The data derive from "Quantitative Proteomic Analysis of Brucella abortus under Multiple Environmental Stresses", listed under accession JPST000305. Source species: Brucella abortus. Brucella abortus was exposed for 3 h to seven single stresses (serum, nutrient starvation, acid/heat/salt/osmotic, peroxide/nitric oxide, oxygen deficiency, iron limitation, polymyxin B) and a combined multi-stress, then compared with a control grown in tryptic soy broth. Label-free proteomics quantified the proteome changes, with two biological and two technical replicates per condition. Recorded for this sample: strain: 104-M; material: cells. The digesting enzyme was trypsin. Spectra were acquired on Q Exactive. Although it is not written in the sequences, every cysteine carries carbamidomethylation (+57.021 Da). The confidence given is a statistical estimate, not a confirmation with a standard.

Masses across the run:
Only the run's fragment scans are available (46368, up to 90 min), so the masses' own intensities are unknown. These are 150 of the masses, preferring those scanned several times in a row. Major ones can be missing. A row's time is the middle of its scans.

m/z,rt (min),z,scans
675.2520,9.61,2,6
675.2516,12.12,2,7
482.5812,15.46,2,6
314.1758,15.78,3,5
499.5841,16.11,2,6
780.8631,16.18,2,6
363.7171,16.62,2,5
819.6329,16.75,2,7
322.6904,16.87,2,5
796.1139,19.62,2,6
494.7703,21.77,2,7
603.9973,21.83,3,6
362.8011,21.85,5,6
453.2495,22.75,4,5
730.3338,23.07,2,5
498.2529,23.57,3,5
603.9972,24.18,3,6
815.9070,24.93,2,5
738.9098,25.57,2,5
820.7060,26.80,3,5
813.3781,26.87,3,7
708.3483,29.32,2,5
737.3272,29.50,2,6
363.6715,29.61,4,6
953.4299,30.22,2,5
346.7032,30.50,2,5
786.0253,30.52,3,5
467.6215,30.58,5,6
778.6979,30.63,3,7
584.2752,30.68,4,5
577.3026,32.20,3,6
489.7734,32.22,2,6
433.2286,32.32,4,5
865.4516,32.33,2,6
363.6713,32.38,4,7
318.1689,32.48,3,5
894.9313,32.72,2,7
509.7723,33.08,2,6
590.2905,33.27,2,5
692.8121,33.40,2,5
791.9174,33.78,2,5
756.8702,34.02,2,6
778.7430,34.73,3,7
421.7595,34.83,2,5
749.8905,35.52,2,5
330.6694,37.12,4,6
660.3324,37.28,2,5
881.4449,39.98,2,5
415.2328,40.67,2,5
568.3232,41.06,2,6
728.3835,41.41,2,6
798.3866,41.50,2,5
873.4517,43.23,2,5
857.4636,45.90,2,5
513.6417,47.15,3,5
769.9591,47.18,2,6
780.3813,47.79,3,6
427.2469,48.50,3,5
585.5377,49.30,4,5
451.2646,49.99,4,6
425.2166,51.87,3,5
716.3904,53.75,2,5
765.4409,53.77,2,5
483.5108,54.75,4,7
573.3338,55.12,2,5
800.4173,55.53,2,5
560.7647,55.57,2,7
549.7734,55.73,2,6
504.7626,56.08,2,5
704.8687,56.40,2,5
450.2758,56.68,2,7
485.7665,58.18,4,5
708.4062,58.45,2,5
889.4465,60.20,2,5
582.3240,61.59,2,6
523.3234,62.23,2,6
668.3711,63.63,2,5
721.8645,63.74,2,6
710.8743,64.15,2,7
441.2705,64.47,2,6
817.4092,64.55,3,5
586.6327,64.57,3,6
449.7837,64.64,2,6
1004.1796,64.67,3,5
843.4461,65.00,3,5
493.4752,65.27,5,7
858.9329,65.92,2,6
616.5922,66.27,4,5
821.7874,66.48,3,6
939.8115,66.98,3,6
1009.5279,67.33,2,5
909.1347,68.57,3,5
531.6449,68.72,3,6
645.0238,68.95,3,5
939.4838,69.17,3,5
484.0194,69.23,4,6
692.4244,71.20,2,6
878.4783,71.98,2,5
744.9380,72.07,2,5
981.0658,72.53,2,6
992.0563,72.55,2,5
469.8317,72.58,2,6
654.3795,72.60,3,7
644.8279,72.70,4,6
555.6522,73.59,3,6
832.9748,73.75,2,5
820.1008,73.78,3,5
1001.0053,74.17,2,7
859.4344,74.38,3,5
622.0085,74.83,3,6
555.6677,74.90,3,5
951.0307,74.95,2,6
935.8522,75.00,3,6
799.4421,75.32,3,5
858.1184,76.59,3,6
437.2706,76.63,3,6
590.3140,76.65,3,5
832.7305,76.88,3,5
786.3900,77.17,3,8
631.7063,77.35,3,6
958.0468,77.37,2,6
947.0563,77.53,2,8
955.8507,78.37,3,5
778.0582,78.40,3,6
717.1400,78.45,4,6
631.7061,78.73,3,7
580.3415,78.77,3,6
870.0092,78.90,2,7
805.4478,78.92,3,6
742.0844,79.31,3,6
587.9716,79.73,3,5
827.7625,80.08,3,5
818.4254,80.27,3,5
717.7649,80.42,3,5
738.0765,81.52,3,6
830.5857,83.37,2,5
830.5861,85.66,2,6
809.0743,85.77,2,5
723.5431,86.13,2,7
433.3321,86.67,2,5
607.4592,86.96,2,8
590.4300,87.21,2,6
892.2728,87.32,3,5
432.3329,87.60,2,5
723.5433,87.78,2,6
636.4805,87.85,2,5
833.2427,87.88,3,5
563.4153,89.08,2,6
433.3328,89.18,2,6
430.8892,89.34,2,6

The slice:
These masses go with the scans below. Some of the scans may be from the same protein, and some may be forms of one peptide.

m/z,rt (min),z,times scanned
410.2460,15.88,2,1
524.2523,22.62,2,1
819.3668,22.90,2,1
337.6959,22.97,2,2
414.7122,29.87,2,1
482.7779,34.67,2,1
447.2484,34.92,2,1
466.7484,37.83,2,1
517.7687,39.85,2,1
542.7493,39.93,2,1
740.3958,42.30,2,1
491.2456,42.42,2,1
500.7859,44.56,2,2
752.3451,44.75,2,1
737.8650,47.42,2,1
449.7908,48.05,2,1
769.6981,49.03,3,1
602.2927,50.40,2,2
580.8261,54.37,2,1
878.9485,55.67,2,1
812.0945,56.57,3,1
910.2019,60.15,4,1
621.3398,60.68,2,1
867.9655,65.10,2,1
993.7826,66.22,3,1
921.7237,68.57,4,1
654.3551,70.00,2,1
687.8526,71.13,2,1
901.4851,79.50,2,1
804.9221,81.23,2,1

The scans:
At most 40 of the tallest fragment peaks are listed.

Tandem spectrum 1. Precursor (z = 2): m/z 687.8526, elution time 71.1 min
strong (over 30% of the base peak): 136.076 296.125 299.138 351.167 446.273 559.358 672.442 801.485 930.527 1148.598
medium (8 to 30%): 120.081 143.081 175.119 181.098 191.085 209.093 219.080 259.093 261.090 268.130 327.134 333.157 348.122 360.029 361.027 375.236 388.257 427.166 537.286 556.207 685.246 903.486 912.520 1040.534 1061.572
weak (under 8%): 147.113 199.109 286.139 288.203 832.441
Interpreted peaks: y1 at 175.12; y2 at 288.20; y3 at 375.24; y4 at 446.27; y5 at 559.36; y6 at 672.44; y7 at 801.49; y8 at 930.53; y9 at 1061.57; y10 at 1148.60; y8-H2O at 912.52; b2-H2O at 209.09; b3-H2O at 296.13; b4-H2O at 427.17; b5-H2O at 556.21; b6-H2O at 685.25; a2 at 199.11; a3 at 286.14; int SM-CO at 191.09; int SM at 219.08; int EE at 259.09; int ME at 261.09; int SME at 348.12
Potential peptides:
1. EPSMEEILASIR [99%]

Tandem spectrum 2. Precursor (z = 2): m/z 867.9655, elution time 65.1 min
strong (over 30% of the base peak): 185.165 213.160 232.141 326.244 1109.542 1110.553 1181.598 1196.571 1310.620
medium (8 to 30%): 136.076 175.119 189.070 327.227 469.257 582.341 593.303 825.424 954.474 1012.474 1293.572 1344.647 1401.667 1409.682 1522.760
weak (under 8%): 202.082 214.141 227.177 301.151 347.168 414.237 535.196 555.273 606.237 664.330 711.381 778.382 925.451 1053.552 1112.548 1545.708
Interpreted peaks: y1 at 175.12; y2 at 232.14; y3 at 347.17; y5 at 593.30; y6 at 664.33; y7 at 778.38; y8 at 925.45; y9 at 1012.47; y10 at 1109.54; y10++ at 555.27; y11 at 1196.57; y12 at 1310.62; y13 at 1409.68; y14 at 1522.76; b2 at 213.16; b3 at 326.24; y12-NH3 at 1293.57; a2 at 185.17; int NS at 202.08; int IL at 227.18; int VNS at 301.15; int LVNS at 414.24
Potential peptides:
1. VILVNSPSFNAFVDGR [99%]
Probably mixed in: GMGSGYAGVENELFFR, 2+, precursor 867.41. Ions: b2 at 189.07; y3 at 469.26; y4 at 582.34; y5 at 711.38; y6 at 825.42; y7 at 954.47; y9 at 1110.55; y10 at 1181.60

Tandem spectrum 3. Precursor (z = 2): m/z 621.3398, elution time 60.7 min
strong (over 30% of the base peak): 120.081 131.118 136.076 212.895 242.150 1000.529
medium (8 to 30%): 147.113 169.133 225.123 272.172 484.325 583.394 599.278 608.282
Interpreted peaks: y1 at 147.11; y8 at 1000.53; b2 at 242.15; b2-NH3 at 225.12; imm. F at 120.08
Potential peptides:
1. LQFFNQAFVK [60%]

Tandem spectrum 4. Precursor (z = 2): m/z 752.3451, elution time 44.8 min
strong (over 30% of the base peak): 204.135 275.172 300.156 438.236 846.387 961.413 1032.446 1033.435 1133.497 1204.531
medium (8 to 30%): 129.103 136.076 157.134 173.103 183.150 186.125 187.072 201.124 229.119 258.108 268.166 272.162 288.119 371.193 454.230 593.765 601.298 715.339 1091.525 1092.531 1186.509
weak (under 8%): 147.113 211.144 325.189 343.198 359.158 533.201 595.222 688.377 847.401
Interpreted peaks: y1 at 147.11; y2 at 204.14; y3 at 275.17; y4 at 438.24; y5 at 601.30; y6 at 715.34; y7 at 846.39; y8 at 961.41; y9 at 1032.45; y10 at 1133.50; y11 at 1204.53; b2 at 187.07; b3 at 300.16; b4 at 371.19; y1-H2O at 129.10; y2-H2O at 186.13; y11-H2O at 1186.51; y11-H2O++ at 593.77; b5-H2O at 454.23; a3 at 272.16; a4 at 343.20; int DL-CO at 201.12; int DL at 229.12; int TAD at 288.12; int ATAD at 359.16; imm. Y at 136.08
Potential peptides:
1. ADLATADMNYYAGK [99%]

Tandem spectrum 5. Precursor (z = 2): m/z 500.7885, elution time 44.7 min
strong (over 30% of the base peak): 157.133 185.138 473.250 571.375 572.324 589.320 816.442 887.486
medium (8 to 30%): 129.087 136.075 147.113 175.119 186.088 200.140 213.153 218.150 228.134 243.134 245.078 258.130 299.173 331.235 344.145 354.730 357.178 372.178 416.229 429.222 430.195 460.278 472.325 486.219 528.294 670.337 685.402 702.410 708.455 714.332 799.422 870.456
Interpreted peaks: y1 at 147.11; y2 at 218.15; y3 at 331.24; y4 at 460.28; y5 at 589.32; y6 at 702.41; y7 at 816.44; y8 at 887.49; b3 at 299.17; b6 at 670.34; y2-H2O at 200.14; y7-NH3 at 799.42; y8-NH3 at 870.46; a2 at 157.13; int AN at 186.09; int NL at 228.13; int LE at 243.13; int NLE at 357.18; int LEE at 372.18; int NLEE at 486.22
Potential peptides:
1. IANLEELAK [99%]

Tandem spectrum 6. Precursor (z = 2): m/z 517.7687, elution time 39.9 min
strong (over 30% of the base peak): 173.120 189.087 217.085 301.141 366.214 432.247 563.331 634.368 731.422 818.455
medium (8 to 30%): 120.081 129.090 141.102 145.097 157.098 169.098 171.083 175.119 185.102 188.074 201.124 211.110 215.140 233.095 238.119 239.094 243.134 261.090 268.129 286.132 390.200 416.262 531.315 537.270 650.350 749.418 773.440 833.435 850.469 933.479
Interpreted peaks: y1 at 175.12; y3 at 416.26; y4 at 563.33; y5 at 634.37; y6 at 731.42; y6++ at 366.21; y7 at 818.46; y8 at 933.48; b2 at 217.09; a2 at 189.09; int PA-CO at 141.10; int PA at 169.10; imm. F at 120.08
Potential peptides:
1. TDSPAFQLR [99%]
Probably mixed in: SPTVLFNEK, 2+, precursor 517.78. Ions: y3 at 390.20; y4 at 537.27; y5 at 650.35; y6 at 749.42; y7 at 850.47

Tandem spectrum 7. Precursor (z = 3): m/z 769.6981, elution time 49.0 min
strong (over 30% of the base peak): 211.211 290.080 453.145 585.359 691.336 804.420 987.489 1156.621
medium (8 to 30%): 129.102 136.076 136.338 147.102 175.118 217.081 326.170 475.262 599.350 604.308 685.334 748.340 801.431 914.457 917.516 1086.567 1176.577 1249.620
Interpreted peaks: y1 at 175.12; y4 at 475.26; y5 at 604.31; y6 at 691.34; y7 at 804.42; y8 at 917.52; y11 at 1156.62
Potential peptides:
1. GESEMSTN[Deamidated]GKEPAAILSEATQR [90%]

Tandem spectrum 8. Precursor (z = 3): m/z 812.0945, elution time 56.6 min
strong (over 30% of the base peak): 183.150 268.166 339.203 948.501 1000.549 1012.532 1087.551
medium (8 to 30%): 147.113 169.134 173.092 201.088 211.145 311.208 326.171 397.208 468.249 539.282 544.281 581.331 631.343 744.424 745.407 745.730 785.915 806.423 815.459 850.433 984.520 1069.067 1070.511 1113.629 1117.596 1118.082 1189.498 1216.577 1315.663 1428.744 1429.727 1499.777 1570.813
Interpreted peaks: y1 at 147.11; y9 at 1087.55; y9++ at 544.28; y10 at 1216.58; y11 at 1315.66; y12 at 1428.74; y13 at 1499.78; y14 at 1570.81; y14++ at 785.92; y15++ at 850.43; y17++ at 948.50; y19++ at 1012.53; y20++ at 1069.07; y21++ at 1117.60; b2 at 201.09; b5 at 468.25; b6 at 539.28; y9-NH3 at 1070.51; a2 at 173.09; precursor-NH3+++ at 806.42; int PL-CO at 183.15; int PL at 211.15; int PLG at 268.17; int PVE at 326.17; int PLGA at 339.20; int EPLG at 397.21; int PVEAAL at 581.33
Potential peptides:
1. AEPLGAPVEAALVEPRPEENFAK [99%]

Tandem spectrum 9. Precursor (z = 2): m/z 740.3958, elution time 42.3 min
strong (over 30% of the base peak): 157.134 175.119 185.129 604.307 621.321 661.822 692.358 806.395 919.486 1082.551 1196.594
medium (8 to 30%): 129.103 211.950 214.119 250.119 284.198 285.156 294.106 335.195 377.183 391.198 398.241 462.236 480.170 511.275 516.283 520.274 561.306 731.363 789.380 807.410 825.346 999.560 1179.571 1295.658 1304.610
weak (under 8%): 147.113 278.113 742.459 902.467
Interpreted peaks: y1 at 147.11; y3 at 335.20; y5 at 520.27; y6 at 621.32; y7 at 692.36; y8 at 806.40; y9 at 919.49; y10 at 1082.55; y11 at 1196.59; y12 at 1295.66; b2 at 185.13; b3 at 284.20; b4 at 398.24; b5 at 561.31; y1-H2O at 129.10; y8-NH3 at 789.38; y9-NH3 at 902.47; y11-NH3 at 1179.57; a2 at 157.13; int VN at 214.12; int NY-CO at 250.12; int NY at 278.11; int AVN at 285.16; int VNY at 377.18; int NYL at 391.20; int YLNA at 462.24
Potential peptides:
1. LAVNYLNATGQSTK [99%]

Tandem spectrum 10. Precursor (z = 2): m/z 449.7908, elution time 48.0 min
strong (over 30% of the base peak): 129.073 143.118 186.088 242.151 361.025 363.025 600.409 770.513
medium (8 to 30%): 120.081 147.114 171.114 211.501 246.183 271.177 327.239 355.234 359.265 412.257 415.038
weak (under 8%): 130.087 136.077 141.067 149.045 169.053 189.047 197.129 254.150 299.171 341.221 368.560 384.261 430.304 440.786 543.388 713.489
Interpreted peaks: y1 at 147.11; y2 at 246.18; y3 at 359.27; y4 at 430.30; y5 at 543.39; y6 at 600.41; y7 at 713.49; y8 at 770.51; b3 at 186.09; b4 at 299.17; y1-NH3 at 130.09; a4 at 271.18; precursor-H2O++ at 440.79; int GL-CO at 143.12; int GL at 171.11; int AGL at 242.15; int GLGL at 341.22; int LGLA at 355.23
Potential peptides:
1. GAGLGLAIVK [99%]

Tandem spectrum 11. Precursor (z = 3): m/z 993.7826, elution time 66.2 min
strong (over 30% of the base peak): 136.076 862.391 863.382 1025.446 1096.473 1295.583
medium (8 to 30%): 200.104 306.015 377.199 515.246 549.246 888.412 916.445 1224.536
Interpreted peaks: y3 at 377.20; y5 at 549.25; y8 at 862.39; y9 at 1025.45; y10 at 1096.47; y11 at 1224.54; y12 at 1295.58; b6 at 515.25; b9 at 888.41; int AQ at 200.10; imm. Y at 136.08
Potential peptides:
1. AGIASDPEFPDGYSYLAQAYGQQGDMAR isolated at M+1 [90%]

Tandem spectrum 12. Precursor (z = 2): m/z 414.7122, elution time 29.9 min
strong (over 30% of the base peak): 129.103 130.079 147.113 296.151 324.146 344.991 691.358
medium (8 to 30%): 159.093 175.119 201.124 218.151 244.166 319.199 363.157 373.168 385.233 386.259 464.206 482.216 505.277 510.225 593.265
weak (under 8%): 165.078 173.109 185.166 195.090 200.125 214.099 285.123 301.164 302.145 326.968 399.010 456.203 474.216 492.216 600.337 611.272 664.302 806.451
Interpreted peaks: y1 at 147.11; y2 at 218.15; y6 at 691.36; b5 at 611.27; y1-H2O at 129.10; y2-NH3 at 201.12; b5-H2O at 593.27; b6-H2O at 664.30
Potential peptides:
1. HDMARAK [90%]

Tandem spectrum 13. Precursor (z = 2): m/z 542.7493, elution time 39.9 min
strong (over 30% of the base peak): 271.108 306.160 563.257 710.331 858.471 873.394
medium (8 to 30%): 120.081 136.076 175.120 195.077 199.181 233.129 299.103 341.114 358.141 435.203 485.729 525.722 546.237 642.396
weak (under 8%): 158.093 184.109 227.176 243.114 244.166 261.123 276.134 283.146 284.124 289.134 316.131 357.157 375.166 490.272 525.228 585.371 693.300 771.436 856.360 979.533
Interpreted peaks: y1 at 175.12; y2 at 306.16; y3 at 435.20; y4 at 563.26; y5 at 710.33; y6 at 873.39; y7++ at 485.73; b3 at 375.17; y1-NH3 at 158.09; y2-NH3 at 289.13; y4-NH3 at 546.24; y5-NH3 at 693.30; y6-NH3 at 856.36; b2-NH3 at 195.08; b3-H2O at 357.16; b3-NH3 at 358.14; a2 at 184.11; int PY-CO at 233.13; int PY at 261.12; int FQ at 276.13; imm. F at 120.08; imm. Y at 136.08
Potential peptides:
1. NPYFQEMR [99%]
Probably mixed in: LLSEGPIVTR, 2+, precursor 542.82. Ions: b2 at 227.18; y5 at 585.37; y6 at 642.40; y7 at 771.44; y8 at 858.47

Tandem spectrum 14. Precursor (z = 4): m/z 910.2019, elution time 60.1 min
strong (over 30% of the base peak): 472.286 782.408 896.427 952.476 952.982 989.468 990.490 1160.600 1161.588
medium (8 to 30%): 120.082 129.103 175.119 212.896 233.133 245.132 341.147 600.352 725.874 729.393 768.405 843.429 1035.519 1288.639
Interpreted peaks: y1 at 175.12; y4 at 472.29; y5 at 600.35; y6 at 729.39; y7 at 843.43; y8 at 990.49; y10 at 1160.60; y11 at 1288.64; y17++ at 989.47; b8 at 896.43; b13++ at 725.87; b14++ at 782.41; b17++ at 952.48; b19-H2O++ at 1035.52; int PEN at 341.15; imm. F at 120.08; b17++ 13C at 952.98
Potential peptides:
1. RPAAQQDEKPETVLPENPSMMQGIFNEQPSLR [90%]

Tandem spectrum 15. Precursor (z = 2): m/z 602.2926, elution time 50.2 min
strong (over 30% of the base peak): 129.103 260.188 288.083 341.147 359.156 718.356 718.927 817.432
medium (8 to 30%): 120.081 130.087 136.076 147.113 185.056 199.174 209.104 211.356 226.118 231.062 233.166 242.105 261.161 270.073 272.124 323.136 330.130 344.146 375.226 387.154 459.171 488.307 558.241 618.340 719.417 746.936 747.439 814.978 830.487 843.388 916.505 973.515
Interpreted peaks: no ion series assigned
Potential peptides: not identified

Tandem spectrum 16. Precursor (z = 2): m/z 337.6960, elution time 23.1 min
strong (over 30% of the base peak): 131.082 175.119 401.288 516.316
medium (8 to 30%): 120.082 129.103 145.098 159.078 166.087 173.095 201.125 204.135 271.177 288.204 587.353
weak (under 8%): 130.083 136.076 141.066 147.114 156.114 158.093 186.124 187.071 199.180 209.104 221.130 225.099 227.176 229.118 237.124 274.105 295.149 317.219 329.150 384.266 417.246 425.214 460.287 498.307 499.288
Interpreted peaks: no ion series assigned
Potential peptides: none found

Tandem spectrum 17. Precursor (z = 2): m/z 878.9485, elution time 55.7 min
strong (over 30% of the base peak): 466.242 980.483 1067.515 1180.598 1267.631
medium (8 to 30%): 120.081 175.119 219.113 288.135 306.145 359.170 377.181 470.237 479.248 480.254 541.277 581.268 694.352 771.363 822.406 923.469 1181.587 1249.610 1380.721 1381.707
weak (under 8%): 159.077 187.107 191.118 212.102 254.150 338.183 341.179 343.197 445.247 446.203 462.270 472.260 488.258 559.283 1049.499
Interpreted peaks: y1 at 175.12; y2 at 338.18; y3 at 466.24; y4 at 581.27; y5 at 694.35; y6 at 822.41; y7 at 923.47; y8 at 980.48; y9 at 1067.52; y10 at 1180.60; y11 at 1267.63; y12 at 1380.72; b2 at 219.11; b3 at 306.15; b4 at 377.18; y9-H2O at 1049.50; y11-H2O at 1249.61; b3-H2O at 288.14; b4-H2O at 359.17; b5-H2O at 472.26; b6-H2O at 559.28; a2 at 191.12; int AS at 159.08; int TQI at 343.20; imm. F at 120.08
Potential peptides:
1. FASALSLSGTQIDQYR [99%]

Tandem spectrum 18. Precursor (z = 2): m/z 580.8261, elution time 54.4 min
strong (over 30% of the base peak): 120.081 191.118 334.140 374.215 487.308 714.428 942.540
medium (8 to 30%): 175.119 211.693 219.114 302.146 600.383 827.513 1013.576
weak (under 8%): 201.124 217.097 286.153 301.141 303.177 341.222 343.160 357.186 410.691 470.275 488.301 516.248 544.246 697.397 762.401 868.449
Interpreted peaks: y1 at 175.12; y2 at 303.18; y3 at 374.22; y5 at 600.38; y6 at 714.43; y7 at 827.51; y8 at 942.54; y9 at 1013.58; b2 at 219.11; b3 at 334.14; y2-NH3 at 286.15; y3-NH3 at 357.19; y4-NH3 at 470.28; y6-NH3 at 697.40; b5-NH3 at 544.25; a2 at 191.12; int DLN at 343.16; imm. F at 120.08
Potential peptides:
1. FADLNLIAQR [99%]

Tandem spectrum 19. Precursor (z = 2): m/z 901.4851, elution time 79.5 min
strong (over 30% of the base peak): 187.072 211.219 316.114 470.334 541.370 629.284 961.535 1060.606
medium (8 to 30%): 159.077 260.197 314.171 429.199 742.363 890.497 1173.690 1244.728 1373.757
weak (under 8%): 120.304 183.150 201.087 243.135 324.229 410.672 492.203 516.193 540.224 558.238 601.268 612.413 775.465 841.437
Interpreted peaks: y2 at 260.20; y4 at 470.33; y5 at 541.37; y6 at 612.41; y7 at 775.47; y8 at 890.50; y9 at 961.54; y10 at 1060.61; y11 at 1173.69; y12 at 1244.73; y13 at 1373.76; b2 at 187.07; b3 at 316.11; b4 at 429.20; b5 at 558.24; b6 at 629.28; b7 at 742.36; b8 at 841.44; b5-H2O at 540.22; a2 at 159.08; int AE at 201.09; int EI at 243.14; int AEI at 314.17; int PIL at 324.23
Potential peptides:
1. DAEIEALVADYAAPILK [99%]

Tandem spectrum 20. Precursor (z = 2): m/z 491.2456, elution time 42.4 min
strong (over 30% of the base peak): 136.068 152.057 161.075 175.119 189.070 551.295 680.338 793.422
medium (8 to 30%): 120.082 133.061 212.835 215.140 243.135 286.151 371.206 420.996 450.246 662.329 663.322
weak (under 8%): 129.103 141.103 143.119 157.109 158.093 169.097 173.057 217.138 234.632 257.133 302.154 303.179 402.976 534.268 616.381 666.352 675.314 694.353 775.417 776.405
Interpreted peaks: y1 at 175.12; y2 at 303.18; y3 at 450.25; y4 at 551.30; y5 at 680.34; y6 at 793.42; b2 at 189.07; b3 at 302.15; y1-H2O at 157.11; y1-NH3 at 158.09; y2-NH3 at 286.15; y4-NH3 at 534.27; y5-H2O at 662.33; y6-H2O at 775.42; a2 at 161.08; int LE-CO at 215.14; int LE at 243.14; imm. F at 120.08
Potential peptides:
1. GMLETFQR [99%]

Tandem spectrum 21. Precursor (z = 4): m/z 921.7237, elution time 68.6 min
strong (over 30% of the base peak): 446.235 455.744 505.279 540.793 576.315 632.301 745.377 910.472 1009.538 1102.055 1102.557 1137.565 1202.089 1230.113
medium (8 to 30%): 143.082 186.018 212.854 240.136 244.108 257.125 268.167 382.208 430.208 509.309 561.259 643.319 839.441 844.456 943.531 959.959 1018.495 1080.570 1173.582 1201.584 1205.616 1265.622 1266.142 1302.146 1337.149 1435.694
Interpreted peaks: no ion series assigned
Potential peptides: unknown
Some peaks fit a peptide that may have been co-isolated: WGVSAAAPVAVAAAGGAAPAAAAEEKTEFDVVLADGGANK, 4+, precursor 920.97. Ions: b2 at 244.11; b4 at 430.21; y5 at 446.24; y6 at 561.26; y7 at 632.30; b7 at 643.32; b9 at 839.44; y9 at 844.46; b10 at 910.47; y12 at 1205.62

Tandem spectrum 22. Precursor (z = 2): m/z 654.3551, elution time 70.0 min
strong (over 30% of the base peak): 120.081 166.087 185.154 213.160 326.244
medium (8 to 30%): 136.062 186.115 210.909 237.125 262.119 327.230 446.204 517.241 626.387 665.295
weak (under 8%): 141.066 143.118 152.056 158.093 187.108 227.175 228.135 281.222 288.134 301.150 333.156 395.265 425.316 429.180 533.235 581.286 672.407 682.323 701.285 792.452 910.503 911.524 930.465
Against scan 2, the neutral mass is about 427.22 Da lighter. The peaks in common include that scan's b2 and b3. Moved by the same mass: scan 2's y5 to 166.09 (y1 here), y10 to 682.32 (y6 here).
Interpreted peaks: y1 at 166.09; y2 at 237.13; y6 at 682.32; b2 at 213.16; b3 at 326.24; b4 at 425.32; b6 at 626.39; y3-H2O at 333.16; y6-NH3 at 665.30; int IL at 227.18; int FN at 262.12; int VNS at 301.15; int PSFN at 446.20; int PSFNA at 517.24; imm. F at 120.08
Potential peptides:
1. VILVNSPSFNAF [99%]

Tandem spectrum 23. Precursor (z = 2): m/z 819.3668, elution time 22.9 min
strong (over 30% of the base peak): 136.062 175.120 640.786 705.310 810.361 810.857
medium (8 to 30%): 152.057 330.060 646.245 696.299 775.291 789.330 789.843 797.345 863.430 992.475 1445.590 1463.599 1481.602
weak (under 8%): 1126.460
Interpreted peaks: no ion series assigned
Potential peptides: no peptide assigned

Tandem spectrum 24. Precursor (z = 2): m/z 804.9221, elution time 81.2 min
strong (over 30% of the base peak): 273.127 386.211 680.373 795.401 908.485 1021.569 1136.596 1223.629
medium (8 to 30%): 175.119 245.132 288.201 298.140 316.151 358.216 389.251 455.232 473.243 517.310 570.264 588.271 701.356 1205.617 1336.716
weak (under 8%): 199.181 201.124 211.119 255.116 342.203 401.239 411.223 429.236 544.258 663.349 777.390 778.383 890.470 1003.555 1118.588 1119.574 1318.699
Interpreted peaks: no ion series assigned
Potential peptides: unassigned

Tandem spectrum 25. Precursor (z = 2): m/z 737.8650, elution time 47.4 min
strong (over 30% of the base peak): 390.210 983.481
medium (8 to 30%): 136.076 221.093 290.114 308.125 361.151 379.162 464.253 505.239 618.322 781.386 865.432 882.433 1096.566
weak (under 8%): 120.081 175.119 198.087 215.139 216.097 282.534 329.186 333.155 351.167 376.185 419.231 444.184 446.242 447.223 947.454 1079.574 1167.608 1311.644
Interpreted peaks: y1 at 175.12; y4 at 390.21; y5 at 505.24; y6 at 618.32; y7 at 781.39; y8 at 882.43; y9 at 983.48; y10 at 1096.57; y11 at 1167.61; b2 at 221.09; b3 at 308.13; b4 at 379.16; b3-H2O at 290.11; b4-H2O at 361.15; a4 at 351.17; int GSA-H2O at 198.09; int IT at 215.14; int GSA at 216.10; imm. Y at 136.08
Potential peptides:
1. YGSAITTYLN[Deamidated]GSAR [99%]

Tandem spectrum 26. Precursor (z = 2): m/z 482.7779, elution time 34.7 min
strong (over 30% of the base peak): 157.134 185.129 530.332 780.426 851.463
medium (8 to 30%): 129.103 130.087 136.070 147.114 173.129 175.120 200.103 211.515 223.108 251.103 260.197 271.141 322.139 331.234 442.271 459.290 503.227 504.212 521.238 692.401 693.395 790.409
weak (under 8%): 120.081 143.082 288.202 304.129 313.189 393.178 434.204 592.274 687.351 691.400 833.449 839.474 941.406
Interpreted peaks: no ion series assigned
Potential peptides: not identified

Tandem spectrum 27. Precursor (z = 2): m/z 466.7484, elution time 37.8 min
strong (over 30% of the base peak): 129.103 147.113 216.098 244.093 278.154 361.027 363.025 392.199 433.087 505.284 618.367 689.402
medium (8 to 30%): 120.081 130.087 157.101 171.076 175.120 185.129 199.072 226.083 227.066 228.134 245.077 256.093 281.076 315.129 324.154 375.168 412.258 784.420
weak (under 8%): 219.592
Interpreted peaks: y1 at 147.11; y2 at 278.15; y3 at 392.20; y4 at 505.28; y5 at 618.37; y6 at 689.40; b2 at 244.09; b3 at 315.13; y1-H2O at 129.10; y1-NH3 at 130.09; y3-NH3 at 375.17; b2-H2O at 226.08; b2-NH3 at 227.07; a2 at 216.10; int AL at 185.13; int LN at 228.13; int ALLN at 412.26
Potential peptides:
1. NEALLNMK [99%]

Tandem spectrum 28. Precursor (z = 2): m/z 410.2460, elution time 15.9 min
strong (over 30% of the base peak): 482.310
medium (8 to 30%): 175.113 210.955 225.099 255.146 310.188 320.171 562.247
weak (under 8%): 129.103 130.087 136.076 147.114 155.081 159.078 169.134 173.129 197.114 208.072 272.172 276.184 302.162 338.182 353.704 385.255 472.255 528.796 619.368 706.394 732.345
Interpreted peaks: y2 at 272.17; y3 at 385.26; y4 at 482.31; y5 at 619.37; y5++ at 310.19; y6 at 706.39; y6++ at 353.70; b3 at 338.18; y2-NH3 at 255.15; b3-H2O at 320.17; a2 at 173.13; int SH at 225.10
Potential peptides:
1. ISHPLPR [99%]

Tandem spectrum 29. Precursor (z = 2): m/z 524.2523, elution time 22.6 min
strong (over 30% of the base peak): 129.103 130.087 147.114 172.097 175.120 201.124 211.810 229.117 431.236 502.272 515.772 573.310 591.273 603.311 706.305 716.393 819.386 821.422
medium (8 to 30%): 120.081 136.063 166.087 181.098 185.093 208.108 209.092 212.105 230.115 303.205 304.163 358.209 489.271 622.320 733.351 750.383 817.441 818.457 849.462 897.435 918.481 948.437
Interpreted peaks: y1 at 175.12; y2 at 304.16; y5 at 591.27; y6 at 706.31; y7 at 819.39; y8 at 948.44; b2 at 229.12; a2 at 201.12
Potential peptides:
1. VEIDTGEER [99%]

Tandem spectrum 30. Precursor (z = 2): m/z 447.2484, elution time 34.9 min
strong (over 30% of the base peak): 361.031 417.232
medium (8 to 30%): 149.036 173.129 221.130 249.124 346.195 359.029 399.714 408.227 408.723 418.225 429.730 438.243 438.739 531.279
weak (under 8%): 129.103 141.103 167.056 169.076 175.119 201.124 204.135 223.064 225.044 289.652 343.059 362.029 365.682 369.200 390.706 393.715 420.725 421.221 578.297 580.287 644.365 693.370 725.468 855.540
Interpreted peaks: y1 at 175.12; y4 at 580.29; y5 at 693.37; b2 at 201.12; a2 at 173.13; precursor-H2O++ at 438.24; precursor-NH3++ at 438.74
Potential peptides:
1. SLLNYQR [30%]

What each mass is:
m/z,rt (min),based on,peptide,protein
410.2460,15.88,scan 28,ISHPLPR,Peptidase M48 domain-containing protein (Q57DJ9)
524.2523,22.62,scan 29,VEIDTGEER,histidine kinase (Q57AG1)
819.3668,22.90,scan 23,unknown,-
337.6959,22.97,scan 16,unknown,-
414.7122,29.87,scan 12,HDMARAK,Peptidase M48 domain-containing protein (Q57DJ9)
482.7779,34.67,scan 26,unknown,-
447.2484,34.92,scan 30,SLLNYQR (only a guess),"Peptidase M48 domain-containing protein (Q57DJ9), if the peptide is right"
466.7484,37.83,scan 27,NEALLNMK,histidine kinase (Q57AG1)
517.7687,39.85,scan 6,TDSPAFQLR,Peptidase M48 domain-containing protein (Q57DJ9)
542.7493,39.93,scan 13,NPYFQEMR,Peptidase M48 domain-containing protein (Q57DJ9)
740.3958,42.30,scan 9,LAVNYLNATGQSTK,Peptidase M48 domain-containing protein (Q57DJ9)
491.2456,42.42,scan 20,GMLETFQR,Peptidase M48 domain-containing protein (Q57DJ9)
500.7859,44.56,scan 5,IANLEELAK,Peptidase M48 domain-containing protein (Q57DJ9)
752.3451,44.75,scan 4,ADLATADMNYYAGK,Peptidase M48 domain-containing protein (Q57DJ9)
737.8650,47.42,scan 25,YGSAITTYLN[Deamidated]GSAR,Peptidase M48 domain-containing protein (Q57DJ9)
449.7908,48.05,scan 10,GAGLGLAIVK,histidine kinase (Q57AG1)
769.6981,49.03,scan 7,GESEMSTN[Deamidated]GKEPAAILSEATQR,Pole-organizing protein PopZ (Q57DG7)
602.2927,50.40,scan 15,unknown,-
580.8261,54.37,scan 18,FADLNLIAQR,histidine kinase (Q57AG1)
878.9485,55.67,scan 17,FASALSLSGTQIDQYR,Peptidase M48 domain-containing protein (Q57DJ9)
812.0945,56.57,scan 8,AEPLGAPVEAALVEPRPEENFAK,Pole-organizing protein PopZ (Q57DG7)
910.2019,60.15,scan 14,RPAAQQDEKPETVLPENPSMMQGIFNEQPSLR,Pole-organizing protein PopZ (Q57DG7)
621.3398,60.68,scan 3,LQFFNQAFVK (uncertain),"histidine kinase (Q57AG1), if the peptide is right"
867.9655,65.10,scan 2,VILVNSPSFNAFVDGR,Peptidase M48 domain-containing protein (Q57DJ9)
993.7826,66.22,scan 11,AGIASDPEFPDGYSYLAQAYGQQGDMAR isolated at M+1,Peptidase M48 domain-containing protein (Q57DJ9)
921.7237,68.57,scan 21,unknown,-
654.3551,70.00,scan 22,VILVNSPSFNAF,Peptidase M48 domain-containing protein (Q57DJ9)
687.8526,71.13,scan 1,EPSMEEILASIR,Pole-organizing protein PopZ (Q57DG7)
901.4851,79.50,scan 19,DAEIEALVADYAAPILK,Peptidase M48 domain-containing protein (Q57DJ9)
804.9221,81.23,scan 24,unknown,-

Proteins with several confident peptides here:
- Scans 1, 7, 8 and 14: 4 peptides of Pole-organizing protein PopZ (BruAb1_0955, Q57DG7). These scans cover residues 10-21, 51-82 and 138-182 of its 243 residues.
- Scans 2, 4, 5, 6, 9, 11, 12, 13, 17, 19, 20, 22, 25 and 28: 14 peptides of Peptidase M48 domain-containing protein (BruAb1_0921, Q57DJ9). These scans cover residues 53-69, 80-95, 198-242, 245-253, 261-276, 302-315, 331-338 and 395-436 of its 471 residues. Scan 30 may belong here too.
- Scans 10, 18, 27 and 29: 4 peptides of histidine kinase (BruAb1_2074, Q57AG1). These scans cover residues 120-137, 812-821 and 831-839 of its 859 residues. Scan 3 may belong here too.